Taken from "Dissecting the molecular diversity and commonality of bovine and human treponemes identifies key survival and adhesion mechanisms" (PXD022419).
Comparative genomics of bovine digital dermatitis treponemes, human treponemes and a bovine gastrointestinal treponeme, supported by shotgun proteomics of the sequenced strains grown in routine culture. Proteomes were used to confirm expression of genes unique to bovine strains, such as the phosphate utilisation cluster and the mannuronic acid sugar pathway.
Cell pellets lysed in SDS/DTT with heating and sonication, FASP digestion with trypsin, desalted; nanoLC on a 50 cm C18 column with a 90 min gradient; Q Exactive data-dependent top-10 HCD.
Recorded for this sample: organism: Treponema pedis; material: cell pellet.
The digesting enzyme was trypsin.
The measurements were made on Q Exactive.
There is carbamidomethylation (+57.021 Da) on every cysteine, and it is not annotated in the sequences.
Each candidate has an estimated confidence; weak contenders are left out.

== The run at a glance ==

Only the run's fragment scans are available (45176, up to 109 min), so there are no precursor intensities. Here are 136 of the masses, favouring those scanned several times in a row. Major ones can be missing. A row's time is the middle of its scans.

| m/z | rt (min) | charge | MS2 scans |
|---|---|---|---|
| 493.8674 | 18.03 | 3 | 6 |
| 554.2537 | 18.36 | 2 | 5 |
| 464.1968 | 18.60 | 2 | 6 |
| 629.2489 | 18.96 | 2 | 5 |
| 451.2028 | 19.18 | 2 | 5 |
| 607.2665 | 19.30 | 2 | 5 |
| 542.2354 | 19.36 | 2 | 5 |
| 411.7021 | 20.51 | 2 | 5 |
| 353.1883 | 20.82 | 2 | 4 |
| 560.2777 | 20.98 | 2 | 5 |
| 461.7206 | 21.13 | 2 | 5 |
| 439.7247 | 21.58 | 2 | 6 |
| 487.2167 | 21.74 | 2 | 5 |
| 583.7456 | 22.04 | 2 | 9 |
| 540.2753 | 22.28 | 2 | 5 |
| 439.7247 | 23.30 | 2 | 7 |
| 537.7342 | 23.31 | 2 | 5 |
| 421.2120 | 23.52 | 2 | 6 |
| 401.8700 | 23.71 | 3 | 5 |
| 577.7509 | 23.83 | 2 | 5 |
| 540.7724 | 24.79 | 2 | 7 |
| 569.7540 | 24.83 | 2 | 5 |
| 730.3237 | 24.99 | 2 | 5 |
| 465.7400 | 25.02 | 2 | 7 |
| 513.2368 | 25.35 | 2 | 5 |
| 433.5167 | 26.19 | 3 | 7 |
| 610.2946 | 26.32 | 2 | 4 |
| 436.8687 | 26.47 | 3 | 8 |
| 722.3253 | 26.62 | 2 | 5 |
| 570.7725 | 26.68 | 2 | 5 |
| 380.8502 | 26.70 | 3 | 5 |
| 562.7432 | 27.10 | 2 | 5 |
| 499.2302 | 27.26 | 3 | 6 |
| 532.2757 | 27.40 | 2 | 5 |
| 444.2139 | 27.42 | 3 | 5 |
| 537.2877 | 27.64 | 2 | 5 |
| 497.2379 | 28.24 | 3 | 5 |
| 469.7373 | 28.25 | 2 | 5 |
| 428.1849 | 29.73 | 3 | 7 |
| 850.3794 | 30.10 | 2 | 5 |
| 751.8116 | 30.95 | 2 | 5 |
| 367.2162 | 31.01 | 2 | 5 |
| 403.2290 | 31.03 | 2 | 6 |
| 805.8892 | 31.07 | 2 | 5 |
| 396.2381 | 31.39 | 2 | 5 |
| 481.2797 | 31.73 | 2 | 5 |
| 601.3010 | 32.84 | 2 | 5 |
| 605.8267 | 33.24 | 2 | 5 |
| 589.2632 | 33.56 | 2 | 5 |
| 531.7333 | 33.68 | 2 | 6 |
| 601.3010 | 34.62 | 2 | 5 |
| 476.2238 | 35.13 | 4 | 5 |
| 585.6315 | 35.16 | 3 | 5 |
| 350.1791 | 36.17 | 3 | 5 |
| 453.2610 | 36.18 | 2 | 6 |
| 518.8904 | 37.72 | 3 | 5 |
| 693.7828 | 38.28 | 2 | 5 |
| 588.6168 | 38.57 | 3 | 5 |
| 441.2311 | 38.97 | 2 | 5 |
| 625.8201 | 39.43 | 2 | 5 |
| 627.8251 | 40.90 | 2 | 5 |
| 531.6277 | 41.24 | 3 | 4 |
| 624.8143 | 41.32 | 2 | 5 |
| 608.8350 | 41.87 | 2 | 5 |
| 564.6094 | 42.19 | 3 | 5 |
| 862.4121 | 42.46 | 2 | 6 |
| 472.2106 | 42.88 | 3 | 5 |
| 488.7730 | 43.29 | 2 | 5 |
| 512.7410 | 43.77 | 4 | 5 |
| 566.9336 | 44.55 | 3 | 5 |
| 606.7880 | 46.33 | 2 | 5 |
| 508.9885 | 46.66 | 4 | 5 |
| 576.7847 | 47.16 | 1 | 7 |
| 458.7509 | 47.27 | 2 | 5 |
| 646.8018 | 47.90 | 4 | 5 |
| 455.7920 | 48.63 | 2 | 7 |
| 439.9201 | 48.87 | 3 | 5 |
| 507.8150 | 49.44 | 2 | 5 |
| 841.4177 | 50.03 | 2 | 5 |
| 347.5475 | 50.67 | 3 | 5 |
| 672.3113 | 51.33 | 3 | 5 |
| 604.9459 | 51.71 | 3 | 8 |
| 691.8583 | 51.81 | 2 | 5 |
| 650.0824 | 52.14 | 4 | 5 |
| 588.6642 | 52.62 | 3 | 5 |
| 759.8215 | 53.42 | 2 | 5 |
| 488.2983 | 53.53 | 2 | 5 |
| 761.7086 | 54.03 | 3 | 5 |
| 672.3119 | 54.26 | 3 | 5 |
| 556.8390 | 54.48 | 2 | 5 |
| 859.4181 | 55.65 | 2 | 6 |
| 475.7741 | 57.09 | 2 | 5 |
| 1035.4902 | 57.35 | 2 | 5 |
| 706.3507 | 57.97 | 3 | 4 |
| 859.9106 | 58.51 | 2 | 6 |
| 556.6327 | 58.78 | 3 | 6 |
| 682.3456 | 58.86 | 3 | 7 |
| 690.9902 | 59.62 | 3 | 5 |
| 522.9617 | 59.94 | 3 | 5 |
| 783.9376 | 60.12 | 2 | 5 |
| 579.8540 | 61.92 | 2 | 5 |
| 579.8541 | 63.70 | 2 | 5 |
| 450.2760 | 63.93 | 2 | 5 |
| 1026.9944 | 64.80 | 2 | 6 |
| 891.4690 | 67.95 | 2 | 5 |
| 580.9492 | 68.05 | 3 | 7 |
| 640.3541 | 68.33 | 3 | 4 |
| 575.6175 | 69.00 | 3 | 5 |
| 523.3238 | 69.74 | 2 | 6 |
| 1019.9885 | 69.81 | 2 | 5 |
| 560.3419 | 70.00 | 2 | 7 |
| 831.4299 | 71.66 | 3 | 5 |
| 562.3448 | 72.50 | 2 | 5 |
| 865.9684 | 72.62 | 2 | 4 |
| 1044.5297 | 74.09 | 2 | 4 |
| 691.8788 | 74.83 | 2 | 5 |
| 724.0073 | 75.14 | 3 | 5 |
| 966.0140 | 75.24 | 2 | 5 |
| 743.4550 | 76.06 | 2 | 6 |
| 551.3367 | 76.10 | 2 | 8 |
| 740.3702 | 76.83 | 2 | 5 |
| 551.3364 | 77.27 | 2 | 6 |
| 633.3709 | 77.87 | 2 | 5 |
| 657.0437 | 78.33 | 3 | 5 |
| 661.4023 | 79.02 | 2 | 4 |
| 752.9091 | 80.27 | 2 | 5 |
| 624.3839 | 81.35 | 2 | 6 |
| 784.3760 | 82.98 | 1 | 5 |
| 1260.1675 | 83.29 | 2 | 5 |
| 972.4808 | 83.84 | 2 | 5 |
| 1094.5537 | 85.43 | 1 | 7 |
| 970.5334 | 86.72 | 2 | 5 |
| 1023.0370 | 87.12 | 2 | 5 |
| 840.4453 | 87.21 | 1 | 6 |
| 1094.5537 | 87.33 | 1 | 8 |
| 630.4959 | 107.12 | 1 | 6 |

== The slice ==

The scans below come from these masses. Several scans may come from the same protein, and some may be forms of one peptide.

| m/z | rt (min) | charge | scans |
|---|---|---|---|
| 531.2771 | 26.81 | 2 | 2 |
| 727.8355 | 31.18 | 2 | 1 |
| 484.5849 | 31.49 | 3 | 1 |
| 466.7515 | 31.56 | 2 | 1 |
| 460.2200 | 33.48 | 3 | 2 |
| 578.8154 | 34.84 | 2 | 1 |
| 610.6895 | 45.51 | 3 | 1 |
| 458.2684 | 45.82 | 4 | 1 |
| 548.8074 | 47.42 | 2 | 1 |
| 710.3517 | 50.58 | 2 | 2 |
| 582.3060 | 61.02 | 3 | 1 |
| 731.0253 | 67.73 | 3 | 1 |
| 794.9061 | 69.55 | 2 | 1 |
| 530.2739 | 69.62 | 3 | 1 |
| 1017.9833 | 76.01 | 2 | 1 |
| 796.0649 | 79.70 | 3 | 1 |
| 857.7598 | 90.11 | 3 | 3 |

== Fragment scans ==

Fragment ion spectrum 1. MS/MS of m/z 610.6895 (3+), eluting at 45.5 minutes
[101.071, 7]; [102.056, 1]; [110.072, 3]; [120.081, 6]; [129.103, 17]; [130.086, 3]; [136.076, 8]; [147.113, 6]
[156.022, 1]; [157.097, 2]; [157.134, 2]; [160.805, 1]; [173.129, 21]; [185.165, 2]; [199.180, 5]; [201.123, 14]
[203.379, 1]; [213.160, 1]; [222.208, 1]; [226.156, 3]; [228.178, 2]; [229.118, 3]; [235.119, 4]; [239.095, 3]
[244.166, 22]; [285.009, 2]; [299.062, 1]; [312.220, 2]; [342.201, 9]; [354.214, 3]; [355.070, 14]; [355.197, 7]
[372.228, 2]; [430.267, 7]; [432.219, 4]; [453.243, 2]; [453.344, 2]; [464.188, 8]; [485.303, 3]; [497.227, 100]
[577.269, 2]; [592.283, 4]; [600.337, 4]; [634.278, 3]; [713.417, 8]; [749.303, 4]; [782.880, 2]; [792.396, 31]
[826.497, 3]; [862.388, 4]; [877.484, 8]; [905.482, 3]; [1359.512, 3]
Assignment: TVKPHGGDIVLLDIQPK
Posterior probability: 0.99
From: Anti-sigma factor antagonist (TPE_0815, S6A375, Treponema pedis)
Identified fragments:
[101.071, 7] = immonium Q; [102.056, 1] = ?; [110.072, 3] = immonium H; [120.081, 6] = ?; [129.103, 17] = y1-H2O; [130.086, 3] = y1-NH3; [136.076, 8] = ?; [147.113, 6] = y1
[156.022, 1] = ?; [157.097, 2] = ?; [157.134, 2] = ?; [160.805, 1] = ?; [173.129, 21] = a2; [185.165, 2] = ?; [199.180, 5] = ?; [201.123, 14] = b2
[203.379, 1] = ?; [213.160, 1] = ?; [222.208, 1] = ?; [226.156, 3] = y2-H2O; [228.178, 2] = ?; [229.118, 3] = ?; [235.119, 4] = ?; [239.095, 3] = ?
[244.166, 22] = y2; [285.009, 2] = ?; [299.062, 1] = ?; [312.220, 2] = ?; [342.201, 9] = int. LLD; [354.214, 3] = y3-H2O; [355.070, 14] = ?; [355.197, 7] = y3-NH3
[372.228, 2] = y3; [430.267, 7] = ?; [432.219, 4] = ?; [453.243, 2] = b9^2; [453.344, 2] = ?; [464.188, 8] = int. PHGGD; [485.303, 3] = y4; [497.227, 100] = ?
[577.269, 2] = int. PHGGDI; [592.283, 4] = ?; [600.337, 4] = y5; [634.278, 3] = ?; [713.417, 8] = y6; [749.303, 4] = ?; [782.880, 2] = ?; [792.396, 31] = b8
[826.497, 3] = y7; [862.388, 4] = ?; [877.484, 8] = a9; [905.482, 3] = b9; [1359.512, 3] = ?

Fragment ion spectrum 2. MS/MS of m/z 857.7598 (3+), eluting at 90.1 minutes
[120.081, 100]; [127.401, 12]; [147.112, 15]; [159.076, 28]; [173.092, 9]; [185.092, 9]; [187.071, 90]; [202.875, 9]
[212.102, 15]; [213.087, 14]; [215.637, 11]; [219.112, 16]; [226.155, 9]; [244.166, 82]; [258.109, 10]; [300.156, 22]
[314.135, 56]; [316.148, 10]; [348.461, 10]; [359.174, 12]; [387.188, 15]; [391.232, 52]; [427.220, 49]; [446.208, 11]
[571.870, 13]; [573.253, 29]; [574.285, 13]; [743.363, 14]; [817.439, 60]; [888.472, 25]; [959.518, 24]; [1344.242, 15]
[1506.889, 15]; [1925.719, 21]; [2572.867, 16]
Assignment: DALSDAVAFFQTASSTAAPSEIFPK
Posterior probability: 0.90
From: Anti-sigma factor antagonist (TPE_0815, S6A375, Treponema pedis)
Identified fragments:
[120.081, 100] = immonium F; [127.401, 12] = ?; [147.112, 15] = y1; [159.076, 28] = a2; [173.092, 9] = int. TA; [185.092, 9] = int. PS; [187.071, 90] = b2; [202.875, 9] = ?
[212.102, 15] = ?; [213.087, 14] = ?; [215.637, 11] = ?; [219.112, 16] = int. AF; [226.155, 9] = y2-H2O; [244.166, 82] = y2; [258.109, 10] = ?; [300.156, 22] = b3
[314.135, 56] = int. PSE; [316.148, 10] = int. LSD; [348.461, 10] = ?; [359.174, 12] = ?; [387.188, 15] = b4; [391.232, 52] = y3; [427.220, 49] = int. PSEI; [446.208, 11] = ?
[571.870, 13] = ?; [573.253, 29] = b6; [574.285, 13] = int. PSEIF; [743.363, 14] = b8; [817.439, 60] = y7; [888.472, 25] = y8; [959.518, 24] = y9; [1344.242, 15] = ?
[1506.889, 15] = ?; [1925.719, 21] = ?; [2572.867, 16] = ?

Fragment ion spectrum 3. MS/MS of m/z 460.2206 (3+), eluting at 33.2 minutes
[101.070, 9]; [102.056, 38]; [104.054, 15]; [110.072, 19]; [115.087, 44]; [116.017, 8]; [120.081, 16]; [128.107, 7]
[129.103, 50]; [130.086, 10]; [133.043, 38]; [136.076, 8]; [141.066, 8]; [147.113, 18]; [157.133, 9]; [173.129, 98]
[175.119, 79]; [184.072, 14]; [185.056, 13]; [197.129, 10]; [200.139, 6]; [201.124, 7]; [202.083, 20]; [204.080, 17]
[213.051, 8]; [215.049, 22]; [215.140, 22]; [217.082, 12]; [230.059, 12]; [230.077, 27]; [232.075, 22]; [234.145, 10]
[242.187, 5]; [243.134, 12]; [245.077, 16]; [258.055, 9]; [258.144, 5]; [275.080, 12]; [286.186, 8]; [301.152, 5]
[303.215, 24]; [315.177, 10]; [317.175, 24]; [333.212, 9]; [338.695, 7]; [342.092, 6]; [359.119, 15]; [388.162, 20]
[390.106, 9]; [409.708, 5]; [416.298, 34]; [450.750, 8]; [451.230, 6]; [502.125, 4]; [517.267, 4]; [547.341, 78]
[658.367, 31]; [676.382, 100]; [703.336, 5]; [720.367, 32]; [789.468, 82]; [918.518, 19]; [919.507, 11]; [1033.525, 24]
Assignment: ACNDELEMLKR
Posterior probability: 0.99
From: Outer membrane protein (TPE_0345, S6A2N8, Treponema pedis)
Identified fragments:
[101.070, 9] = ?; [102.056, 38] = immonium E; [104.054, 15] = immonium M; [110.072, 19] = ?; [115.087, 44] = ?; [116.017, 8] = ?; [120.081, 16] = ?; [128.107, 7] = ?
[129.103, 50] = ?; [130.086, 10] = ?; [133.043, 38] = immonium C(cam); [136.076, 8] = ?; [141.066, 8] = ?; [147.113, 18] = ?; [157.133, 9] = ?; [173.129, 98] = ?
[175.119, 79] = y1; [184.072, 14] = ?; [185.056, 13] = ?; [197.129, 10] = ?; [200.139, 6] = y3-NH3^2; [201.124, 7] = ?; [202.083, 20] = int. ND-CO; [204.080, 17] = a2
[213.051, 8] = ?; [215.049, 22] = ?; [215.140, 22] = int. EL-CO; [217.082, 12] = int. DE-CO; [230.059, 12] = ?; [230.077, 27] = int. ND; [232.075, 22] = b2; [234.145, 10] = ?
[242.187, 5] = int. LK; [243.134, 12] = int. EL; [245.077, 16] = int. DE; [258.055, 9] = ?; [258.144, 5] = ?; [275.080, 12] = int. CN; [286.186, 8] = y2-NH3; [301.152, 5] = ?
[303.215, 24] = y2; [315.177, 10] = ?; [317.175, 24] = ?; [333.212, 9] = ?; [338.695, 7] = y5^2; [342.092, 6] = ?; [359.119, 15] = int. NDE; [388.162, 20] = ?
[390.106, 9] = int. CND; [409.708, 5] = ?; [416.298, 34] = y3; [450.750, 8] = y7-H2O^2; [451.230, 6] = ?; [502.125, 4] = ?; [517.267, 4] = y8^2; [547.341, 78] = y4
[658.367, 31] = y5-H2O; [676.382, 100] = y5; [703.336, 5] = ?; [720.367, 32] = ?; [789.468, 82] = y6; [918.518, 19] = y7; [919.507, 11] = ?; [1033.525, 24] = y8

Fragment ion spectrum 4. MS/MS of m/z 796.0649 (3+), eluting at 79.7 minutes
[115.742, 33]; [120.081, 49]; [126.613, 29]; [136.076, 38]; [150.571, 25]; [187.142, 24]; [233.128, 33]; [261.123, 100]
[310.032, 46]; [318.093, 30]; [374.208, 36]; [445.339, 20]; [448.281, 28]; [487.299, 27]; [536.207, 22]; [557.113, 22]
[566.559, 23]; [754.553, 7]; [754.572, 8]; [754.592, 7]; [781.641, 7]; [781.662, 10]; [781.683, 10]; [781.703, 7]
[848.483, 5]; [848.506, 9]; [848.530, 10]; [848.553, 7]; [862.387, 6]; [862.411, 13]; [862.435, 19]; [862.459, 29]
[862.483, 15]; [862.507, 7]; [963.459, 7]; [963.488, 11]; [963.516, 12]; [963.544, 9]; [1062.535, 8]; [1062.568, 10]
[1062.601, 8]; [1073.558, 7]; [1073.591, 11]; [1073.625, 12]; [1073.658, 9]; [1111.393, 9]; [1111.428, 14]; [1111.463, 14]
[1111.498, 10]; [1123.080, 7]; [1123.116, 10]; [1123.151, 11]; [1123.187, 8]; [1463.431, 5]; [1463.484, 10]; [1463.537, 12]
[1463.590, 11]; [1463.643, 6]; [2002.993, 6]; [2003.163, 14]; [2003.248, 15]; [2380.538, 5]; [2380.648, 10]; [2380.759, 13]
Assignment: no peptide assigned

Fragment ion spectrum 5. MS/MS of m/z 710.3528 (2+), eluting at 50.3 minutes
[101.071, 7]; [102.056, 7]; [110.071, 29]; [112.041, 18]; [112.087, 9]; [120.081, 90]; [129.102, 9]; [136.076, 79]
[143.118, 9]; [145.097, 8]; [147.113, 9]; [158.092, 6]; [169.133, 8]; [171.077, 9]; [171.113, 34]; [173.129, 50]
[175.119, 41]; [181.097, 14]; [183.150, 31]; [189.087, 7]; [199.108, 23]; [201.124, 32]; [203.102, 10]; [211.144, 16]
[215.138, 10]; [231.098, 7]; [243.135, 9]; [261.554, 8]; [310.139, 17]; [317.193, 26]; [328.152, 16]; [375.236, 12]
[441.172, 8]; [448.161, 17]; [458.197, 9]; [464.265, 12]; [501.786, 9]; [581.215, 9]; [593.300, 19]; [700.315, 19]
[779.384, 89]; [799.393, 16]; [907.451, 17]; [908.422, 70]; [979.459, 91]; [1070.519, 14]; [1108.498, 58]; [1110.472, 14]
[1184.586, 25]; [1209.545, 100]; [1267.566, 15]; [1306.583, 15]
Assignment: LPTEAEWEFAAR
Posterior probability: 0.99
From: Transcriptional regulator (TPE_1767, S6A498, Treponema pedis)
Identified fragments:
[101.071, 7] = ?; [102.056, 7] = immonium E; [110.071, 29] = ?; [112.041, 18] = ?; [112.087, 9] = immonium R-NH3; [120.081, 90] = immonium F; [129.102, 9] = ?; [136.076, 79] = ?
[143.118, 9] = ?; [145.097, 8] = ?; [147.113, 9] = ?; [158.092, 6] = y1-NH3; [169.133, 8] = ?; [171.077, 9] = ?; [171.113, 34] = int. PT-CO; [173.129, 50] = ?
[175.119, 41] = y1; [181.097, 14] = int. PT-H2O; [183.150, 31] = a2; [189.087, 7] = ?; [199.108, 23] = int. PT; [201.124, 32] = ?; [203.102, 10] = int. TE-CO; [211.144, 16] = b2
[215.138, 10] = ?; [231.098, 7] = int. TE; [243.135, 9] = ?; [261.554, 8] = ?; [310.139, 17] = ?; [317.193, 26] = y3; [328.152, 16] = ?; [375.236, 12] = ?
[441.172, 8] = ?; [448.161, 17] = ?; [458.197, 9] = ?; [464.265, 12] = y4; [501.786, 9] = ?; [581.215, 9] = ?; [593.300, 19] = y5; [700.315, 19] = ?
[779.384, 89] = y6; [799.393, 16] = ?; [907.451, 17] = ?; [908.422, 70] = y7; [979.459, 91] = y8; [1070.519, 14] = ?; [1108.498, 58] = y9; [1110.472, 14] = ?
[1184.586, 25] = ?; [1209.545, 100] = y10; [1267.566, 15] = ?; [1306.583, 15] = y11

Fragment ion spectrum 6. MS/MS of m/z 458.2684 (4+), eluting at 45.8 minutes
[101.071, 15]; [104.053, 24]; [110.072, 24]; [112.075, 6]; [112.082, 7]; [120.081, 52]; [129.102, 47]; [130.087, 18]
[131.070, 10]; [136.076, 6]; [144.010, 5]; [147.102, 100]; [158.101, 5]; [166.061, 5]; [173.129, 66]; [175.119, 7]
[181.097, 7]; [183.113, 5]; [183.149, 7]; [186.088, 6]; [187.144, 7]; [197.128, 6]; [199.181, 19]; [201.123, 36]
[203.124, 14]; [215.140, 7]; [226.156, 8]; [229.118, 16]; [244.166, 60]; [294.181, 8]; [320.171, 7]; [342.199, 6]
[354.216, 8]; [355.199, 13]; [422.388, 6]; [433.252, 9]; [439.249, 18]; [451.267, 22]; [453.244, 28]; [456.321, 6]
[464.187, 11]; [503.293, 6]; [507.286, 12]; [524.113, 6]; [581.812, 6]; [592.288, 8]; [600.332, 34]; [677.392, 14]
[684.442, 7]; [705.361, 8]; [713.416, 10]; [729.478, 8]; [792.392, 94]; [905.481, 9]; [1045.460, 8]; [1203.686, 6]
The same neutral mass as scan 1, in a different charge state and at about the same time. Shared peaks include that scan's b2, b8, b9, b9^2, y2, y5 and y6.
Assignment: TVKPHGGDIVLLDIQPK
Posterior probability: 0.90
From: Anti-sigma factor antagonist (TPE_0815, S6A375, Treponema pedis)
Identified fragments:
[101.071, 15] = immonium Q; [104.053, 24] = ?; [110.072, 24] = immonium H; [112.075, 6] = ?; [112.082, 7] = ?; [120.081, 52] = ?; [129.102, 47] = y1-H2O; [130.087, 18] = y1-NH3
[131.070, 10] = ?; [136.076, 6] = ?; [144.010, 5] = ?; [147.102, 100] = ?; [158.101, 5] = ?; [166.061, 5] = ?; [173.129, 66] = a2; [175.119, 7] = ?
[181.097, 7] = ?; [183.113, 5] = b2-H2O; [183.149, 7] = ?; [186.088, 6] = ?; [187.144, 7] = ?; [197.128, 6] = ?; [199.181, 19] = ?; [201.123, 36] = b2
[203.124, 14] = ?; [215.140, 7] = ?; [226.156, 8] = y2-H2O; [229.118, 16] = int. DI; [244.166, 60] = y2; [294.181, 8] = ?; [320.171, 7] = ?; [342.199, 6] = int. LLD
[354.216, 8] = ?; [355.199, 13] = y3-NH3; [422.388, 6] = ?; [433.252, 9] = ?; [439.249, 18] = ?; [451.267, 22] = ?; [453.244, 28] = b9^2; [456.321, 6] = ?
[464.187, 11] = int. PHGGD; [503.293, 6] = ?; [507.286, 12] = ?; [524.113, 6] = ?; [581.812, 6] = ?; [592.288, 8] = ?; [600.332, 34] = y5; [677.392, 14] = ?
[684.442, 7] = ?; [705.361, 8] = ?; [713.416, 10] = y6; [729.478, 8] = ?; [792.392, 94] = b8; [905.481, 9] = b9; [1045.460, 8] = ?; [1203.686, 6] = ?

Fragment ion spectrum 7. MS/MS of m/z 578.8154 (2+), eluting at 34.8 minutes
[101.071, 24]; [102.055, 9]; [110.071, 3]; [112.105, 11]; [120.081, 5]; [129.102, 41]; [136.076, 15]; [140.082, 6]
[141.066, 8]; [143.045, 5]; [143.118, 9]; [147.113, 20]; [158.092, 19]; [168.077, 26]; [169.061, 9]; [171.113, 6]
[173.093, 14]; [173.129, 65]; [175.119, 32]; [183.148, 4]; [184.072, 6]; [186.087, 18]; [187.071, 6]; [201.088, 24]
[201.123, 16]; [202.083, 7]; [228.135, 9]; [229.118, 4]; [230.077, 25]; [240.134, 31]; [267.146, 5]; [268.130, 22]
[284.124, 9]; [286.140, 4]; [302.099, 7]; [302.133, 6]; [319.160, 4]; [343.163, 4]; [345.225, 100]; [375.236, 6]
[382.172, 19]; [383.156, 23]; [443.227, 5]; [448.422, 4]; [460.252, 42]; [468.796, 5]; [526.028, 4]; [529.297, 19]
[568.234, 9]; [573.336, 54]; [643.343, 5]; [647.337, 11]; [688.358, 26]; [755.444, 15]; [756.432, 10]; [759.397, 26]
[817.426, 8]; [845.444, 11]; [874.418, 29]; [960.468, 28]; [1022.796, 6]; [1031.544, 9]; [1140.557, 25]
Assignment: AETVINPIGDK
Posterior probability: 0.90
From: Transcriptional regulator (TPE_1767, S6A498, Treponema pedis)
Identified fragments:
[101.071, 24] = ?; [102.055, 9] = immonium E; [110.071, 3] = ?; [112.105, 11] = ?; [120.081, 5] = ?; [129.102, 41] = y1-H2O; [136.076, 15] = ?; [140.082, 6] = ?
[141.066, 8] = ?; [143.045, 5] = ?; [143.118, 9] = ?; [147.113, 20] = y1; [158.092, 19] = ?; [168.077, 26] = ?; [169.061, 9] = ?; [171.113, 6] = ?
[173.093, 14] = a2; [173.129, 65] = ?; [175.119, 32] = ?; [183.148, 4] = ?; [184.072, 6] = ?; [186.087, 18] = ?; [187.071, 6] = ?; [201.088, 24] = b2
[201.123, 16] = ?; [202.083, 7] = ?; [228.135, 9] = ?; [229.118, 4] = ?; [230.077, 25] = ?; [240.134, 31] = ?; [267.146, 5] = ?; [268.130, 22] = ?
[284.124, 9] = b3-H2O; [286.140, 4] = ?; [302.099, 7] = ?; [302.133, 6] = b3; [319.160, 4] = y3; [343.163, 4] = ?; [345.225, 100] = ?; [375.236, 6] = ?
[382.172, 19] = ?; [383.156, 23] = ?; [443.227, 5] = ?; [448.422, 4] = ?; [460.252, 42] = ?; [468.796, 5] = ?; [526.028, 4] = ?; [529.297, 19] = y5
[568.234, 9] = ?; [573.336, 54] = ?; [643.343, 5] = y6; [647.337, 11] = ?; [688.358, 26] = ?; [755.444, 15] = ?; [756.432, 10] = y7; [759.397, 26] = ?
[817.426, 8] = ?; [845.444, 11] = ?; [874.418, 29] = ?; [960.468, 28] = ?; [1022.796, 6] = ?; [1031.544, 9] = ?; [1140.557, 25] = ?

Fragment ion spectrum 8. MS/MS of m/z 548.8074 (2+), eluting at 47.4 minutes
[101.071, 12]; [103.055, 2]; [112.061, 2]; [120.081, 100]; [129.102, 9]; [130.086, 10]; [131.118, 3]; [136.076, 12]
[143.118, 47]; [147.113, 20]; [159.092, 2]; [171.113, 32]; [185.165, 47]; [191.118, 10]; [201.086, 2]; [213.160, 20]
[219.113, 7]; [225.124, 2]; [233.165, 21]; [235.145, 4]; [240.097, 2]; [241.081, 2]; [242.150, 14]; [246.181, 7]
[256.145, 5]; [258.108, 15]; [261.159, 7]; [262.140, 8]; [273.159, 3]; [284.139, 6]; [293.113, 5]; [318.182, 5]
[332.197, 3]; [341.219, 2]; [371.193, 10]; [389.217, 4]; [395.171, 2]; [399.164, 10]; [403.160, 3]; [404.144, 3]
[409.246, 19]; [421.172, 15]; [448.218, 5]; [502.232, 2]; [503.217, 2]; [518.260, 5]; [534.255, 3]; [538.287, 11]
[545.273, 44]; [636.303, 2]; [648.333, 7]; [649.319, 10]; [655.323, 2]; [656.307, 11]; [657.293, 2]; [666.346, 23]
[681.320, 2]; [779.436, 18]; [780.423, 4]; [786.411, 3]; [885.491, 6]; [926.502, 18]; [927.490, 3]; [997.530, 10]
Assignment: VAFLQEYVK
Posterior probability: 0.99
From: Outer membrane protein (TPE_0345, S6A2N8, Treponema pedis)
Identified fragments:
[101.071, 12] = immonium Q; [103.055, 2] = ?; [112.061, 2] = ?; [120.081, 100] = immonium F; [129.102, 9] = y1-H2O; [130.086, 10] = y1-NH3; [131.118, 3] = ?; [136.076, 12] = immonium Y
[143.118, 47] = a2; [147.113, 20] = y1; [159.092, 2] = ?; [171.113, 32] = b2; [185.165, 47] = ?; [191.118, 10] = int. AF-CO; [201.086, 2] = ?; [213.160, 20] = ?
[219.113, 7] = int. AF; [225.124, 2] = ?; [233.165, 21] = int. FL-CO; [235.145, 4] = ?; [240.097, 2] = int. QE-H2O; [241.081, 2] = ?; [242.150, 14] = int. LQ; [246.181, 7] = y2
[256.145, 5] = ?; [258.108, 15] = int. QE; [261.159, 7] = int. FL; [262.140, 8] = ?; [273.159, 3] = ?; [284.139, 6] = ?; [293.113, 5] = int. EY; [318.182, 5] = b3
[332.197, 3] = int. AFL; [341.219, 2] = ?; [371.193, 10] = int. LQE; [389.217, 4] = int. FLQ; [395.171, 2] = ?; [399.164, 10] = ?; [403.160, 3] = int. QEY-H2O; [404.144, 3] = ?
[409.246, 19] = y3; [421.172, 15] = int. QEY; [448.218, 5] = ?; [502.232, 2] = ?; [503.217, 2] = ?; [518.260, 5] = int. FLQE; [534.255, 3] = int. LQEY; [538.287, 11] = y4
[545.273, 44] = ?; [636.303, 2] = ?; [648.333, 7] = y5-H2O; [649.319, 10] = y5-NH3; [655.323, 2] = ?; [656.307, 11] = ?; [657.293, 2] = ?; [666.346, 23] = y5
[681.320, 2] = ?; [779.436, 18] = y6; [780.423, 4] = ?; [786.411, 3] = ?; [885.491, 6] = ?; [926.502, 18] = y7; [927.490, 3] = ?; [997.530, 10] = y8

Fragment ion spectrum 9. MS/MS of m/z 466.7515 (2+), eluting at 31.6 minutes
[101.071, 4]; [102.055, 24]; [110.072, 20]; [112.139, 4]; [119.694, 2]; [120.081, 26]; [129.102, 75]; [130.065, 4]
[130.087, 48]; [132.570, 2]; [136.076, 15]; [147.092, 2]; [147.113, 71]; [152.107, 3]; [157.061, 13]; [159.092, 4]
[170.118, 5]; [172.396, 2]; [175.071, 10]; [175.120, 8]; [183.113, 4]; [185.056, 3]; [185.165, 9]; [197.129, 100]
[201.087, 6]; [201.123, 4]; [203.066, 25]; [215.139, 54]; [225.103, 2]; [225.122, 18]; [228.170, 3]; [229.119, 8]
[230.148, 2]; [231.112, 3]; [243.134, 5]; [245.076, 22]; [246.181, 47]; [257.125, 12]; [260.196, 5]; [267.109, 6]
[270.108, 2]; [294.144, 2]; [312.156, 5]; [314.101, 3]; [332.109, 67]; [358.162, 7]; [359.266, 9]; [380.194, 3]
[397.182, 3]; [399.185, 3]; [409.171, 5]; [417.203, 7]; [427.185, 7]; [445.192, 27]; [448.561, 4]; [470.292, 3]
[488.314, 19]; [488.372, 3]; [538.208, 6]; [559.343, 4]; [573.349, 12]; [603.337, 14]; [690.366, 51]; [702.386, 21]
Assignment: ELSDEIVK
Posterior probability: 0.99
From: Outer membrane protein (TPE_0345, S6A2N8, Treponema pedis)
Identified fragments:
[101.071, 4] = ?; [102.055, 24] = a1; [110.072, 20] = ?; [112.139, 4] = ?; [119.694, 2] = ?; [120.081, 26] = ?; [129.102, 75] = y1-H2O; [130.065, 4] = ?
[130.087, 48] = y1-NH3; [132.570, 2] = ?; [136.076, 15] = ?; [147.092, 2] = ?; [147.113, 71] = y1; [152.107, 3] = ?; [157.061, 13] = ?; [159.092, 4] = ?
[170.118, 5] = ?; [172.396, 2] = ?; [175.071, 10] = int. SD-CO; [175.120, 8] = ?; [183.113, 4] = int. LS-H2O; [185.056, 3] = int. SD-H2O; [185.165, 9] = ?; [197.129, 100] = ?
[201.087, 6] = ?; [201.123, 4] = int. LS; [203.066, 25] = int. SD; [215.139, 54] = a2; [225.103, 2] = ?; [225.122, 18] = b2-H2O; [228.170, 3] = y2-H2O; [229.119, 8] = ?
[230.148, 2] = ?; [231.112, 3] = ?; [243.134, 5] = b2; [245.076, 22] = int. DE; [246.181, 47] = y2; [257.125, 12] = ?; [260.196, 5] = ?; [267.109, 6] = ?
[270.108, 2] = ?; [294.144, 2] = ?; [312.156, 5] = b3-H2O; [314.101, 3] = ?; [332.109, 67] = int. SDE; [358.162, 7] = int. DEI; [359.266, 9] = y3; [380.194, 3] = ?
[397.182, 3] = ?; [399.185, 3] = ?; [409.171, 5] = ?; [417.203, 7] = ?; [427.185, 7] = b4-H2O; [445.192, 27] = b4; [448.561, 4] = ?; [470.292, 3] = y4-H2O
[488.314, 19] = y4; [488.372, 3] = ?; [538.208, 6] = ?; [559.343, 4] = ?; [573.349, 12] = ?; [603.337, 14] = y5; [690.366, 51] = y6; [702.386, 21] = ?

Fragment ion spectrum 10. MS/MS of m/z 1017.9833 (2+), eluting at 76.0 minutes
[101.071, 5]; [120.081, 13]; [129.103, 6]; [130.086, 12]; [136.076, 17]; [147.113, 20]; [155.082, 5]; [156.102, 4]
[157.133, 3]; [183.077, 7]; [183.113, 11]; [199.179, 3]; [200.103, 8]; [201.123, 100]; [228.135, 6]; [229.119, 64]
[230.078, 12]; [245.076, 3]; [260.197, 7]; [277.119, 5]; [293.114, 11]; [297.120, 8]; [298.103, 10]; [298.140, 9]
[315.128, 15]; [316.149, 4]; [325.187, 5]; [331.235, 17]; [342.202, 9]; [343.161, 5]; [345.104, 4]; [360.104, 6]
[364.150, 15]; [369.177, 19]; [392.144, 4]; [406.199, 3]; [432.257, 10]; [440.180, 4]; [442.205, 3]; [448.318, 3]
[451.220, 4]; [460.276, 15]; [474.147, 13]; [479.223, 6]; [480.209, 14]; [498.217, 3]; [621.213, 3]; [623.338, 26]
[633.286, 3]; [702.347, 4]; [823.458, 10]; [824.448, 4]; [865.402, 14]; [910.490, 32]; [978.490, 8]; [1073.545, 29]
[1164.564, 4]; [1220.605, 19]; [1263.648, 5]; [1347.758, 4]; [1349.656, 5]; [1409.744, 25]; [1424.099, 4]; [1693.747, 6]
Assignment: DLINDDEFYSSLYEAIK
Posterior probability: 0.99
From: Outer membrane protein (TPE_0345, S6A2N8, Treponema pedis)
Identified fragments:
[101.071, 5] = ?; [120.081, 13] = immonium F; [129.103, 6] = y1-H2O; [130.086, 12] = y1-NH3; [136.076, 17] = immonium Y; [147.113, 20] = y1; [155.082, 5] = ?; [156.102, 4] = ?
[157.133, 3] = ?; [183.077, 7] = ?; [183.113, 11] = ?; [199.179, 3] = ?; [200.103, 8] = ?; [201.123, 100] = a2; [228.135, 6] = int. IN; [229.119, 64] = b2
[230.078, 12] = int. ND; [245.076, 3] = int. DE; [260.197, 7] = y2; [277.119, 5] = int. EF; [293.114, 11] = int. YE; [297.120, 8] = ?; [298.103, 10] = ?; [298.140, 9] = ?
[315.128, 15] = ?; [316.149, 4] = ?; [325.187, 5] = ?; [331.235, 17] = y3; [342.202, 9] = b3; [343.161, 5] = int. IND; [345.104, 4] = int. NDD; [360.104, 6] = int. DDE
[364.150, 15] = int. YEA; [369.177, 19] = ?; [392.144, 4] = int. DEF; [406.199, 3] = int. LYE; [432.257, 10] = ?; [440.180, 4] = int. EFY; [442.205, 3] = ?; [448.318, 3] = ?
[451.220, 4] = int. YSSL; [460.276, 15] = y4; [474.147, 13] = int. NDDE; [479.223, 6] = ?; [480.209, 14] = ?; [498.217, 3] = ?; [621.213, 3] = ?; [623.338, 26] = y5
[633.286, 3] = ?; [702.347, 4] = ?; [823.458, 10] = y7; [824.448, 4] = ?; [865.402, 14] = ?; [910.490, 32] = y8; [978.490, 8] = ?; [1073.545, 29] = y9
[1164.564, 4] = ?; [1220.605, 19] = y10; [1263.648, 5] = ?; [1347.758, 4] = ?; [1349.656, 5] = y11; [1409.744, 25] = ?; [1424.099, 4] = ?; [1693.747, 6] = y14

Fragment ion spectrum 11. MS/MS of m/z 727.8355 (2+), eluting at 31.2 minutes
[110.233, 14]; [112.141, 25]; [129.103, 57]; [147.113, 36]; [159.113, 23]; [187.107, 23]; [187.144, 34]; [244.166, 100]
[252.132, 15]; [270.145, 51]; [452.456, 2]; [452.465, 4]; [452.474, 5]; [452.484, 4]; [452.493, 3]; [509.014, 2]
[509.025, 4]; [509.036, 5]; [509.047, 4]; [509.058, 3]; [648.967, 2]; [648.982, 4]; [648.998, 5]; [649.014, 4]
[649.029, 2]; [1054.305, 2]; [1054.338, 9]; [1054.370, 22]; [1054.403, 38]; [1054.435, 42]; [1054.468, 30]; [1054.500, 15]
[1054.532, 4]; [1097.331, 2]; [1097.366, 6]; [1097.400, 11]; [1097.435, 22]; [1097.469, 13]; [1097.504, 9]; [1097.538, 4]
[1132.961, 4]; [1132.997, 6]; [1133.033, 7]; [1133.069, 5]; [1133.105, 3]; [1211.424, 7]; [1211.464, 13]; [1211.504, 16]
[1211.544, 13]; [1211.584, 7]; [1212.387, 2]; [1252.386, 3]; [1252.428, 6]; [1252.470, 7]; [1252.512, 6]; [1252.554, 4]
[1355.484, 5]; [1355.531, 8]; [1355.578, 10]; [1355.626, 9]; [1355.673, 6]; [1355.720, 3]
Assignment: unknown

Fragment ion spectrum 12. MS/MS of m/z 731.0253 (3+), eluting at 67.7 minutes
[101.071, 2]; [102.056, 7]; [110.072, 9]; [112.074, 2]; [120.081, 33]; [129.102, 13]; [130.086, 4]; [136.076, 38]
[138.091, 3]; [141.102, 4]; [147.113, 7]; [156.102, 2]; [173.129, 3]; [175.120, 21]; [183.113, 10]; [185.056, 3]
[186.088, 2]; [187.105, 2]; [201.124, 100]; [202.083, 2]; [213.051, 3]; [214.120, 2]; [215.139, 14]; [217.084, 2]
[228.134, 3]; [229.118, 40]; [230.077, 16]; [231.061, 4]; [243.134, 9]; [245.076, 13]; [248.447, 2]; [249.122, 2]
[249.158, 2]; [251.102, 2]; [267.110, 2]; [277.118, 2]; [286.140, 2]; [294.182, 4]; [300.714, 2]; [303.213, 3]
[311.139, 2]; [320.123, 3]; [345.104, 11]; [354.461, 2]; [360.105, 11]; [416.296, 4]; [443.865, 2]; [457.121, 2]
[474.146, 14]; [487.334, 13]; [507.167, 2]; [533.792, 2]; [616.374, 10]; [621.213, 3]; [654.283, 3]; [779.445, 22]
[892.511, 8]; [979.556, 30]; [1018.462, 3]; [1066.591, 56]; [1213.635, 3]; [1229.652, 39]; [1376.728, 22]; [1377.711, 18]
Against scan 10, this peptide measures about 156.10 Da heavier. Shared peaks include that scan's b2. Shifted by that mass: scan 10's y1 to 303.213 (y2 here), y2 to 416.296 (y3 here), y3 to 487.334 (y4 here), y4 to 616.374 (y5 here), y5 to 779.445 (y6 here).
Assignment: DLINDDEFYSSLYEAIKR
Posterior probability: 0.99
From: Outer membrane protein (TPE_0345, S6A2N8, Treponema pedis)
Identified fragments:
[101.071, 2] = ?; [102.056, 7] = immonium E; [110.072, 9] = ?; [112.074, 2] = ?; [120.081, 33] = immonium F; [129.102, 13] = ?; [130.086, 4] = ?; [136.076, 38] = immonium Y
[138.091, 3] = ?; [141.102, 4] = ?; [147.113, 7] = ?; [156.102, 2] = ?; [173.129, 3] = ?; [175.120, 21] = y1; [183.113, 10] = ?; [185.056, 3] = ?
[186.088, 2] = ?; [187.105, 2] = ?; [201.124, 100] = a2; [202.083, 2] = int. ND-CO; [213.051, 3] = ?; [214.120, 2] = ?; [215.139, 14] = ?; [217.084, 2] = ?
[228.134, 3] = int. IN; [229.118, 40] = b2; [230.077, 16] = int. ND; [231.061, 4] = int. DD; [243.134, 9] = ?; [245.076, 13] = int. DE; [248.447, 2] = ?; [249.122, 2] = int. EF-CO
[249.158, 2] = ?; [251.102, 2] = int. YS; [267.110, 2] = ?; [277.118, 2] = int. EF; [286.140, 2] = ?; [294.182, 4] = ?; [300.714, 2] = ?; [303.213, 3] = y2
[311.139, 2] = int. FY; [320.123, 3] = ?; [345.104, 11] = int. NDD; [354.461, 2] = ?; [360.105, 11] = int. DDE; [416.296, 4] = y3; [443.865, 2] = ?; [457.121, 2] = ?
[474.146, 14] = int. NDDE; [487.334, 13] = y4; [507.167, 2] = ?; [533.792, 2] = y9^2; [616.374, 10] = y5; [621.213, 3] = ?; [654.283, 3] = ?; [779.445, 22] = y6
[892.511, 8] = y7; [979.556, 30] = y8; [1018.462, 3] = ?; [1066.591, 56] = y9; [1213.635, 3] = ?; [1229.652, 39] = y10; [1376.728, 22] = y11; [1377.711, 18] = ?

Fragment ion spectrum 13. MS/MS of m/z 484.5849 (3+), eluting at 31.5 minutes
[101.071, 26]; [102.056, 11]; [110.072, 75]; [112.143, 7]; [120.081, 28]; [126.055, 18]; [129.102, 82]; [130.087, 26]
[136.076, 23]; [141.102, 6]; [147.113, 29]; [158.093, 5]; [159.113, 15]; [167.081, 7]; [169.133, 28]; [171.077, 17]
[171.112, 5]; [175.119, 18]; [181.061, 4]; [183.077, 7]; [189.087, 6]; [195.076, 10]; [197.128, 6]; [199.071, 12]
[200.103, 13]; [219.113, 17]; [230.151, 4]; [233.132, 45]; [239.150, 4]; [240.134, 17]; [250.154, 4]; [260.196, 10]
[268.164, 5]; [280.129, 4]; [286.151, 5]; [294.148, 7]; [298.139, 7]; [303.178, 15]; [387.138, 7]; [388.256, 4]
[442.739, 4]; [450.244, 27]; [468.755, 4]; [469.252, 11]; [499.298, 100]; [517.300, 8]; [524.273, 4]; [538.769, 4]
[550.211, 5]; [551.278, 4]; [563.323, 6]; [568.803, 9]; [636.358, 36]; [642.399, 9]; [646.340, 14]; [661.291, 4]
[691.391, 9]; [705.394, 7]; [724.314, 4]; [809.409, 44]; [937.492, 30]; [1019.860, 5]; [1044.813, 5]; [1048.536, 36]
Assignment: ESVAQKYEEQIK
Posterior probability: 0.99
From: Outer membrane protein (TPE_0345, S6A2N8, Treponema pedis)
Identified fragments:
[101.071, 26] = immonium Q; [102.056, 11] = a1; [110.072, 75] = ?; [112.143, 7] = ?; [120.081, 28] = ?; [126.055, 18] = ?; [129.102, 82] = y1-H2O; [130.087, 26] = y1-NH3
[136.076, 23] = immonium Y; [141.102, 6] = ?; [147.113, 29] = y1; [158.093, 5] = ?; [159.113, 15] = ?; [167.081, 7] = ?; [169.133, 28] = ?; [171.077, 17] = ?
[171.112, 5] = ?; [175.119, 18] = ?; [181.061, 4] = ?; [183.077, 7] = ?; [189.087, 6] = a2; [195.076, 10] = ?; [197.128, 6] = ?; [199.071, 12] = b2-H2O
[200.103, 13] = ?; [219.113, 17] = ?; [230.151, 4] = ?; [233.132, 45] = ?; [239.150, 4] = ?; [240.134, 17] = ?; [250.154, 4] = ?; [260.196, 10] = y2
[268.164, 5] = ?; [280.129, 4] = ?; [286.151, 5] = ?; [294.148, 7] = ?; [298.139, 7] = b3-H2O; [303.178, 15] = ?; [387.138, 7] = ?; [388.256, 4] = y3
[442.739, 4] = ?; [450.244, 27] = ?; [468.755, 4] = ?; [469.252, 11] = y7^2; [499.298, 100] = ?; [517.300, 8] = y4; [524.273, 4] = y8-H2O^2; [538.769, 4] = ?
[550.211, 5] = int. YEEQ; [551.278, 4] = ?; [563.323, 6] = ?; [568.803, 9] = y9^2; [636.358, 36] = ?; [642.399, 9] = ?; [646.340, 14] = y5; [661.291, 4] = ?
[691.391, 9] = ?; [705.394, 7] = ?; [724.314, 4] = ?; [809.409, 44] = y6; [937.492, 30] = y7; [1019.860, 5] = ?; [1044.813, 5] = ?; [1048.536, 36] = y8-NH3

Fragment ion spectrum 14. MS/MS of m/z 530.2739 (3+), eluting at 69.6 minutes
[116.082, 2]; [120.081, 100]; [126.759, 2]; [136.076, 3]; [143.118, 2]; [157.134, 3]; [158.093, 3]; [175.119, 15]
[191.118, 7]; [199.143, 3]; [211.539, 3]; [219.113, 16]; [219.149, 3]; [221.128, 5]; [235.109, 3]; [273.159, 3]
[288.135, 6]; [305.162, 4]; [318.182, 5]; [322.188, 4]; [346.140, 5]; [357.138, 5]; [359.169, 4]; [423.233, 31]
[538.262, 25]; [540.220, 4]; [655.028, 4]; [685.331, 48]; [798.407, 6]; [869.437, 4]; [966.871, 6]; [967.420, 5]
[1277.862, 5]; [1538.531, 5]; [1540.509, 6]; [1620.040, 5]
Assignment: FAVVDTSAIFDTFR
Posterior probability: 0.99
From: Outer membrane protein (TPE_0345, S6A2N8, Treponema pedis)
Identified fragments:
[116.082, 2] = ?; [120.081, 100] = immonium F; [126.759, 2] = ?; [136.076, 3] = ?; [143.118, 2] = ?; [157.134, 3] = ?; [158.093, 3] = y1-NH3; [175.119, 15] = y1
[191.118, 7] = a2; [199.143, 3] = int. VV; [211.539, 3] = ?; [219.113, 16] = b2; [219.149, 3] = ?; [221.128, 5] = ?; [235.109, 3] = ?; [273.159, 3] = ?
[288.135, 6] = ?; [305.162, 4] = y2-NH3; [318.182, 5] = b3; [322.188, 4] = y2; [346.140, 5] = ?; [357.138, 5] = ?; [359.169, 4] = ?; [423.233, 31] = y3
[538.262, 25] = y4; [540.220, 4] = ?; [655.028, 4] = ?; [685.331, 48] = y5; [798.407, 6] = y6; [869.437, 4] = ?; [966.871, 6] = ?; [967.420, 5] = ?
[1277.862, 5] = ?; [1538.531, 5] = ?; [1540.509, 6] = ?; [1620.040, 5] = ?

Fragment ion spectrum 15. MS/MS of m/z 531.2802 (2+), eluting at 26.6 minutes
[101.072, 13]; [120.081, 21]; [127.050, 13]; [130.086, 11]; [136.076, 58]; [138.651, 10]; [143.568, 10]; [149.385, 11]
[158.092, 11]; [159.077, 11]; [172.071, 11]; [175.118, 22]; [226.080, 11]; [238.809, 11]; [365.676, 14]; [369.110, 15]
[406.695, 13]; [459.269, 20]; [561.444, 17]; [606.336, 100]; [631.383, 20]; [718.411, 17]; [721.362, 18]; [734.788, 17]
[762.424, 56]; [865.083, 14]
Assignment: GNQGVFVQGR
Posterior probability: 0.99
From: Transcriptional regulator (TPE_1767, S6A498, Treponema pedis)
Identified fragments:
[101.072, 13] = immonium Q; [120.081, 21] = immonium F; [127.050, 13] = ?; [130.086, 11] = ?; [136.076, 58] = ?; [138.651, 10] = ?; [143.568, 10] = ?; [149.385, 11] = ?
[158.092, 11] = y1-NH3; [159.077, 11] = ?; [172.071, 11] = b2; [175.118, 22] = y1; [226.080, 11] = ?; [238.809, 11] = ?; [365.676, 14] = ?; [369.110, 15] = ?
[406.695, 13] = ?; [459.269, 20] = y4; [561.444, 17] = ?; [606.336, 100] = y5; [631.383, 20] = ?; [718.411, 17] = ?; [721.362, 18] = ?; [734.788, 17] = ?
[762.424, 56] = y7; [865.083, 14] = ?

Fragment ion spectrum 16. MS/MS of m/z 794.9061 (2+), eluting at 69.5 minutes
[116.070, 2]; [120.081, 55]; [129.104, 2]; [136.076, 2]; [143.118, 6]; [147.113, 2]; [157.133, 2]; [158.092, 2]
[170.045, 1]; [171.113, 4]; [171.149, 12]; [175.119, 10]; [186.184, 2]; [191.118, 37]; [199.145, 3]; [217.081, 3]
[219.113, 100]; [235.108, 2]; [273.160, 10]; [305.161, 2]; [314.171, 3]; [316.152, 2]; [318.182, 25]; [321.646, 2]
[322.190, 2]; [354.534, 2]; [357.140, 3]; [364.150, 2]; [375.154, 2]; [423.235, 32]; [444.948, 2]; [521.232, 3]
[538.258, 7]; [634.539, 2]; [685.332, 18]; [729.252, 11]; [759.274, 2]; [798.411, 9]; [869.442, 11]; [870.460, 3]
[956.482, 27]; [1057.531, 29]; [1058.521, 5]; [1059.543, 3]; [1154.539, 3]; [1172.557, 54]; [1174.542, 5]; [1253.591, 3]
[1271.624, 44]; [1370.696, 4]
The same neutral mass as scan 14, at another charge and at about the same time. The peaks in common include scan 14's b2, b3, y1, y2, y3, y4, y5 and y6.
Assignment: FAVVDTSAIFDTFR
Posterior probability: 0.99
From: Outer membrane protein (TPE_0345, S6A2N8, Treponema pedis)
Identified fragments:
[116.070, 2] = ?; [120.081, 55] = immonium F; [129.104, 2] = ?; [136.076, 2] = ?; [143.118, 6] = int. AV-CO; [147.113, 2] = ?; [157.133, 2] = ?; [158.092, 2] = y1-NH3
[170.045, 1] = ?; [171.113, 4] = int. AV; [171.149, 12] = int. VV-CO; [175.119, 10] = y1; [186.184, 2] = ?; [191.118, 37] = a2; [199.145, 3] = int. VV; [217.081, 3] = int. DT
[219.113, 100] = b2; [235.108, 2] = ?; [273.160, 10] = ?; [305.161, 2] = y2-NH3; [314.171, 3] = int. VVD; [316.152, 2] = int. VDT; [318.182, 25] = b3; [321.646, 2] = ?
[322.190, 2] = y2; [354.534, 2] = ?; [357.140, 3] = ?; [364.150, 2] = int. FDT; [375.154, 2] = ?; [423.235, 32] = y3; [444.948, 2] = ?; [521.232, 3] = y4-NH3
[538.258, 7] = y4; [634.539, 2] = ?; [685.332, 18] = y5; [729.252, 11] = ?; [759.274, 2] = ?; [798.411, 9] = y6; [869.442, 11] = y7; [870.460, 3] = ?
[956.482, 27] = y8; [1057.531, 29] = y9; [1058.521, 5] = ?; [1059.543, 3] = ?; [1154.539, 3] = y10-H2O; [1172.557, 54] = y10; [1174.542, 5] = ?; [1253.591, 3] = ?
[1271.624, 44] = y11; [1370.696, 4] = y12

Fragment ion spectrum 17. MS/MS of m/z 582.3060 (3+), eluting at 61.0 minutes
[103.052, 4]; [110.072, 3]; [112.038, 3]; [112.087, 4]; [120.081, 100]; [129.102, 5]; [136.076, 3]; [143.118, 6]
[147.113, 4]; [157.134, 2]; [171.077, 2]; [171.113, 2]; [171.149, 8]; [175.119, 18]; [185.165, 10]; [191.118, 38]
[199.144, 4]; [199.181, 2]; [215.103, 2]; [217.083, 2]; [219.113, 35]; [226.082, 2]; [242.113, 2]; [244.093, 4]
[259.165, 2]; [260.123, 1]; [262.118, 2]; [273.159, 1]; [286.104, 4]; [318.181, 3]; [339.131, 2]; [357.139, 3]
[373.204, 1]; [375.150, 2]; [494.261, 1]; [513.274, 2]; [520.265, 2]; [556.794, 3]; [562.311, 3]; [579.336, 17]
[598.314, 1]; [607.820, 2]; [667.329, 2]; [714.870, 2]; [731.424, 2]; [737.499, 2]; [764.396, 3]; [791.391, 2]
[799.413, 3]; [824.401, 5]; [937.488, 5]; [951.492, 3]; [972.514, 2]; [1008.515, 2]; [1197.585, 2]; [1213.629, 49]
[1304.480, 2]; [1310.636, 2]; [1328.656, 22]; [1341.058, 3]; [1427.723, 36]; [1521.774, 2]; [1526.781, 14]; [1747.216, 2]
Compared with scan 14, this peptide measures about 156.10 Da heavier. Shared peaks include that scan's b2, b3 and y1. Shifted by that mass: that scan's y3 to 579.336 (y4 here).
Assignment: FAVVDTSAIFDTFRR
Posterior probability: 0.99
From: Outer membrane protein (TPE_0345, S6A2N8, Treponema pedis)
Identified fragments:
[103.052, 4] = ?; [110.072, 3] = ?; [112.038, 3] = ?; [112.087, 4] = immonium R-NH3; [120.081, 100] = immonium F; [129.102, 5] = ?; [136.076, 3] = ?; [143.118, 6] = int. AV-CO
[147.113, 4] = ?; [157.134, 2] = ?; [171.077, 2] = ?; [171.113, 2] = int. AV; [171.149, 8] = int. VV-CO; [175.119, 18] = y1; [185.165, 10] = ?; [191.118, 38] = a2
[199.144, 4] = int. VV; [199.181, 2] = ?; [215.103, 2] = int. VD; [217.083, 2] = int. DT; [219.113, 35] = b2; [226.082, 2] = ?; [242.113, 2] = int. TSA-H2O; [244.093, 4] = ?
[259.165, 2] = ?; [260.123, 1] = int. TSA; [262.118, 2] = ?; [273.159, 1] = ?; [286.104, 4] = ?; [318.181, 3] = b3; [339.131, 2] = ?; [357.139, 3] = ?
[373.204, 1] = int. TSAI; [375.150, 2] = int. DTSA; [494.261, 1] = ?; [513.274, 2] = y8^2; [520.265, 2] = ?; [556.794, 3] = y9^2; [562.311, 3] = y4-NH3; [579.336, 17] = y4
[598.314, 1] = y10-H2O^2; [607.820, 2] = ?; [667.329, 2] = ?; [714.870, 2] = ?; [731.424, 2] = ?; [737.499, 2] = ?; [764.396, 3] = ?; [791.391, 2] = b8
[799.413, 3] = y14^2; [824.401, 5] = y6-NH3; [937.488, 5] = y7-NH3; [951.492, 3] = ?; [972.514, 2] = ?; [1008.515, 2] = y8-NH3; [1197.585, 2] = ?; [1213.629, 49] = y10
[1304.480, 2] = ?; [1310.636, 2] = y11-H2O; [1328.656, 22] = y11; [1341.058, 3] = ?; [1427.723, 36] = y12; [1521.774, 2] = ?; [1526.781, 14] = y13; [1747.216, 2] = ?

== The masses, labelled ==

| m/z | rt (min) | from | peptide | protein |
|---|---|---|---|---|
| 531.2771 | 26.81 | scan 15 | GNQGVFVQGR | Transcriptional regulator (S6A498) |
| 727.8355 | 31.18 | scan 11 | no label | - |
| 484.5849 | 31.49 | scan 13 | ESVAQKYEEQIK | Outer membrane protein (S6A2N8) |
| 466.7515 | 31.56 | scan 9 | ELSDEIVK | Outer membrane protein (S6A2N8) |
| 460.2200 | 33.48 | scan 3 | ACNDELEMLKR | Outer membrane protein (S6A2N8) |
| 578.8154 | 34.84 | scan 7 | AETVINPIGDK | Transcriptional regulator (S6A498) |
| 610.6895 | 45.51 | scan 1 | TVKPHGGDIVLLDIQPK | Anti-sigma factor antagonist (S6A375) |
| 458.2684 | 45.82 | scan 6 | TVKPHGGDIVLLDIQPK | Anti-sigma factor antagonist (S6A375) |
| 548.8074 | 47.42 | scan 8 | VAFLQEYVK | Outer membrane protein (S6A2N8) |
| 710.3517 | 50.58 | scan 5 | LPTEAEWEFAAR | Transcriptional regulator (S6A498) |
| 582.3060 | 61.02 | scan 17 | FAVVDTSAIFDTFRR | Outer membrane protein (S6A2N8) |
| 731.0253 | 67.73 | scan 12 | DLINDDEFYSSLYEAIKR | Outer membrane protein (S6A2N8) |
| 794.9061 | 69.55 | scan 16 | FAVVDTSAIFDTFR | Outer membrane protein (S6A2N8) |
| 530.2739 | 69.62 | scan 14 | FAVVDTSAIFDTFR | Outer membrane protein (S6A2N8) |
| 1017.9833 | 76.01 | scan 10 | DLINDDEFYSSLYEAIK | Outer membrane protein (S6A2N8) |
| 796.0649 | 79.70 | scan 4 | no label | - |
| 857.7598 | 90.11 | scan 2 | DALSDAVAFFQTASSTAAPSEIFPK | Anti-sigma factor antagonist (S6A375) |

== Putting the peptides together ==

- Scans 1, 2 and 6: 2 peptides of Anti-sigma factor antagonist (TPE_0815, S6A375, Treponema pedis). These scans cover residues 87-103 and 121-145 of its 184 residues.
- Scans 3, 8, 9, 10, 12, 13, 14, 16 and 17: 8 peptides of Outer membrane protein (TPE_0345, S6A2N8, Treponema pedis). These scans cover residues 27-41, 62-69, 83-94 and 97-134 of its 172 residues.
- Scans 5, 7 and 15: 3 peptides of Transcriptional regulator (TPE_1767, S6A498, Treponema pedis). These scans cover residues 88-97, 220-231 and 297-307 of its 361 residues.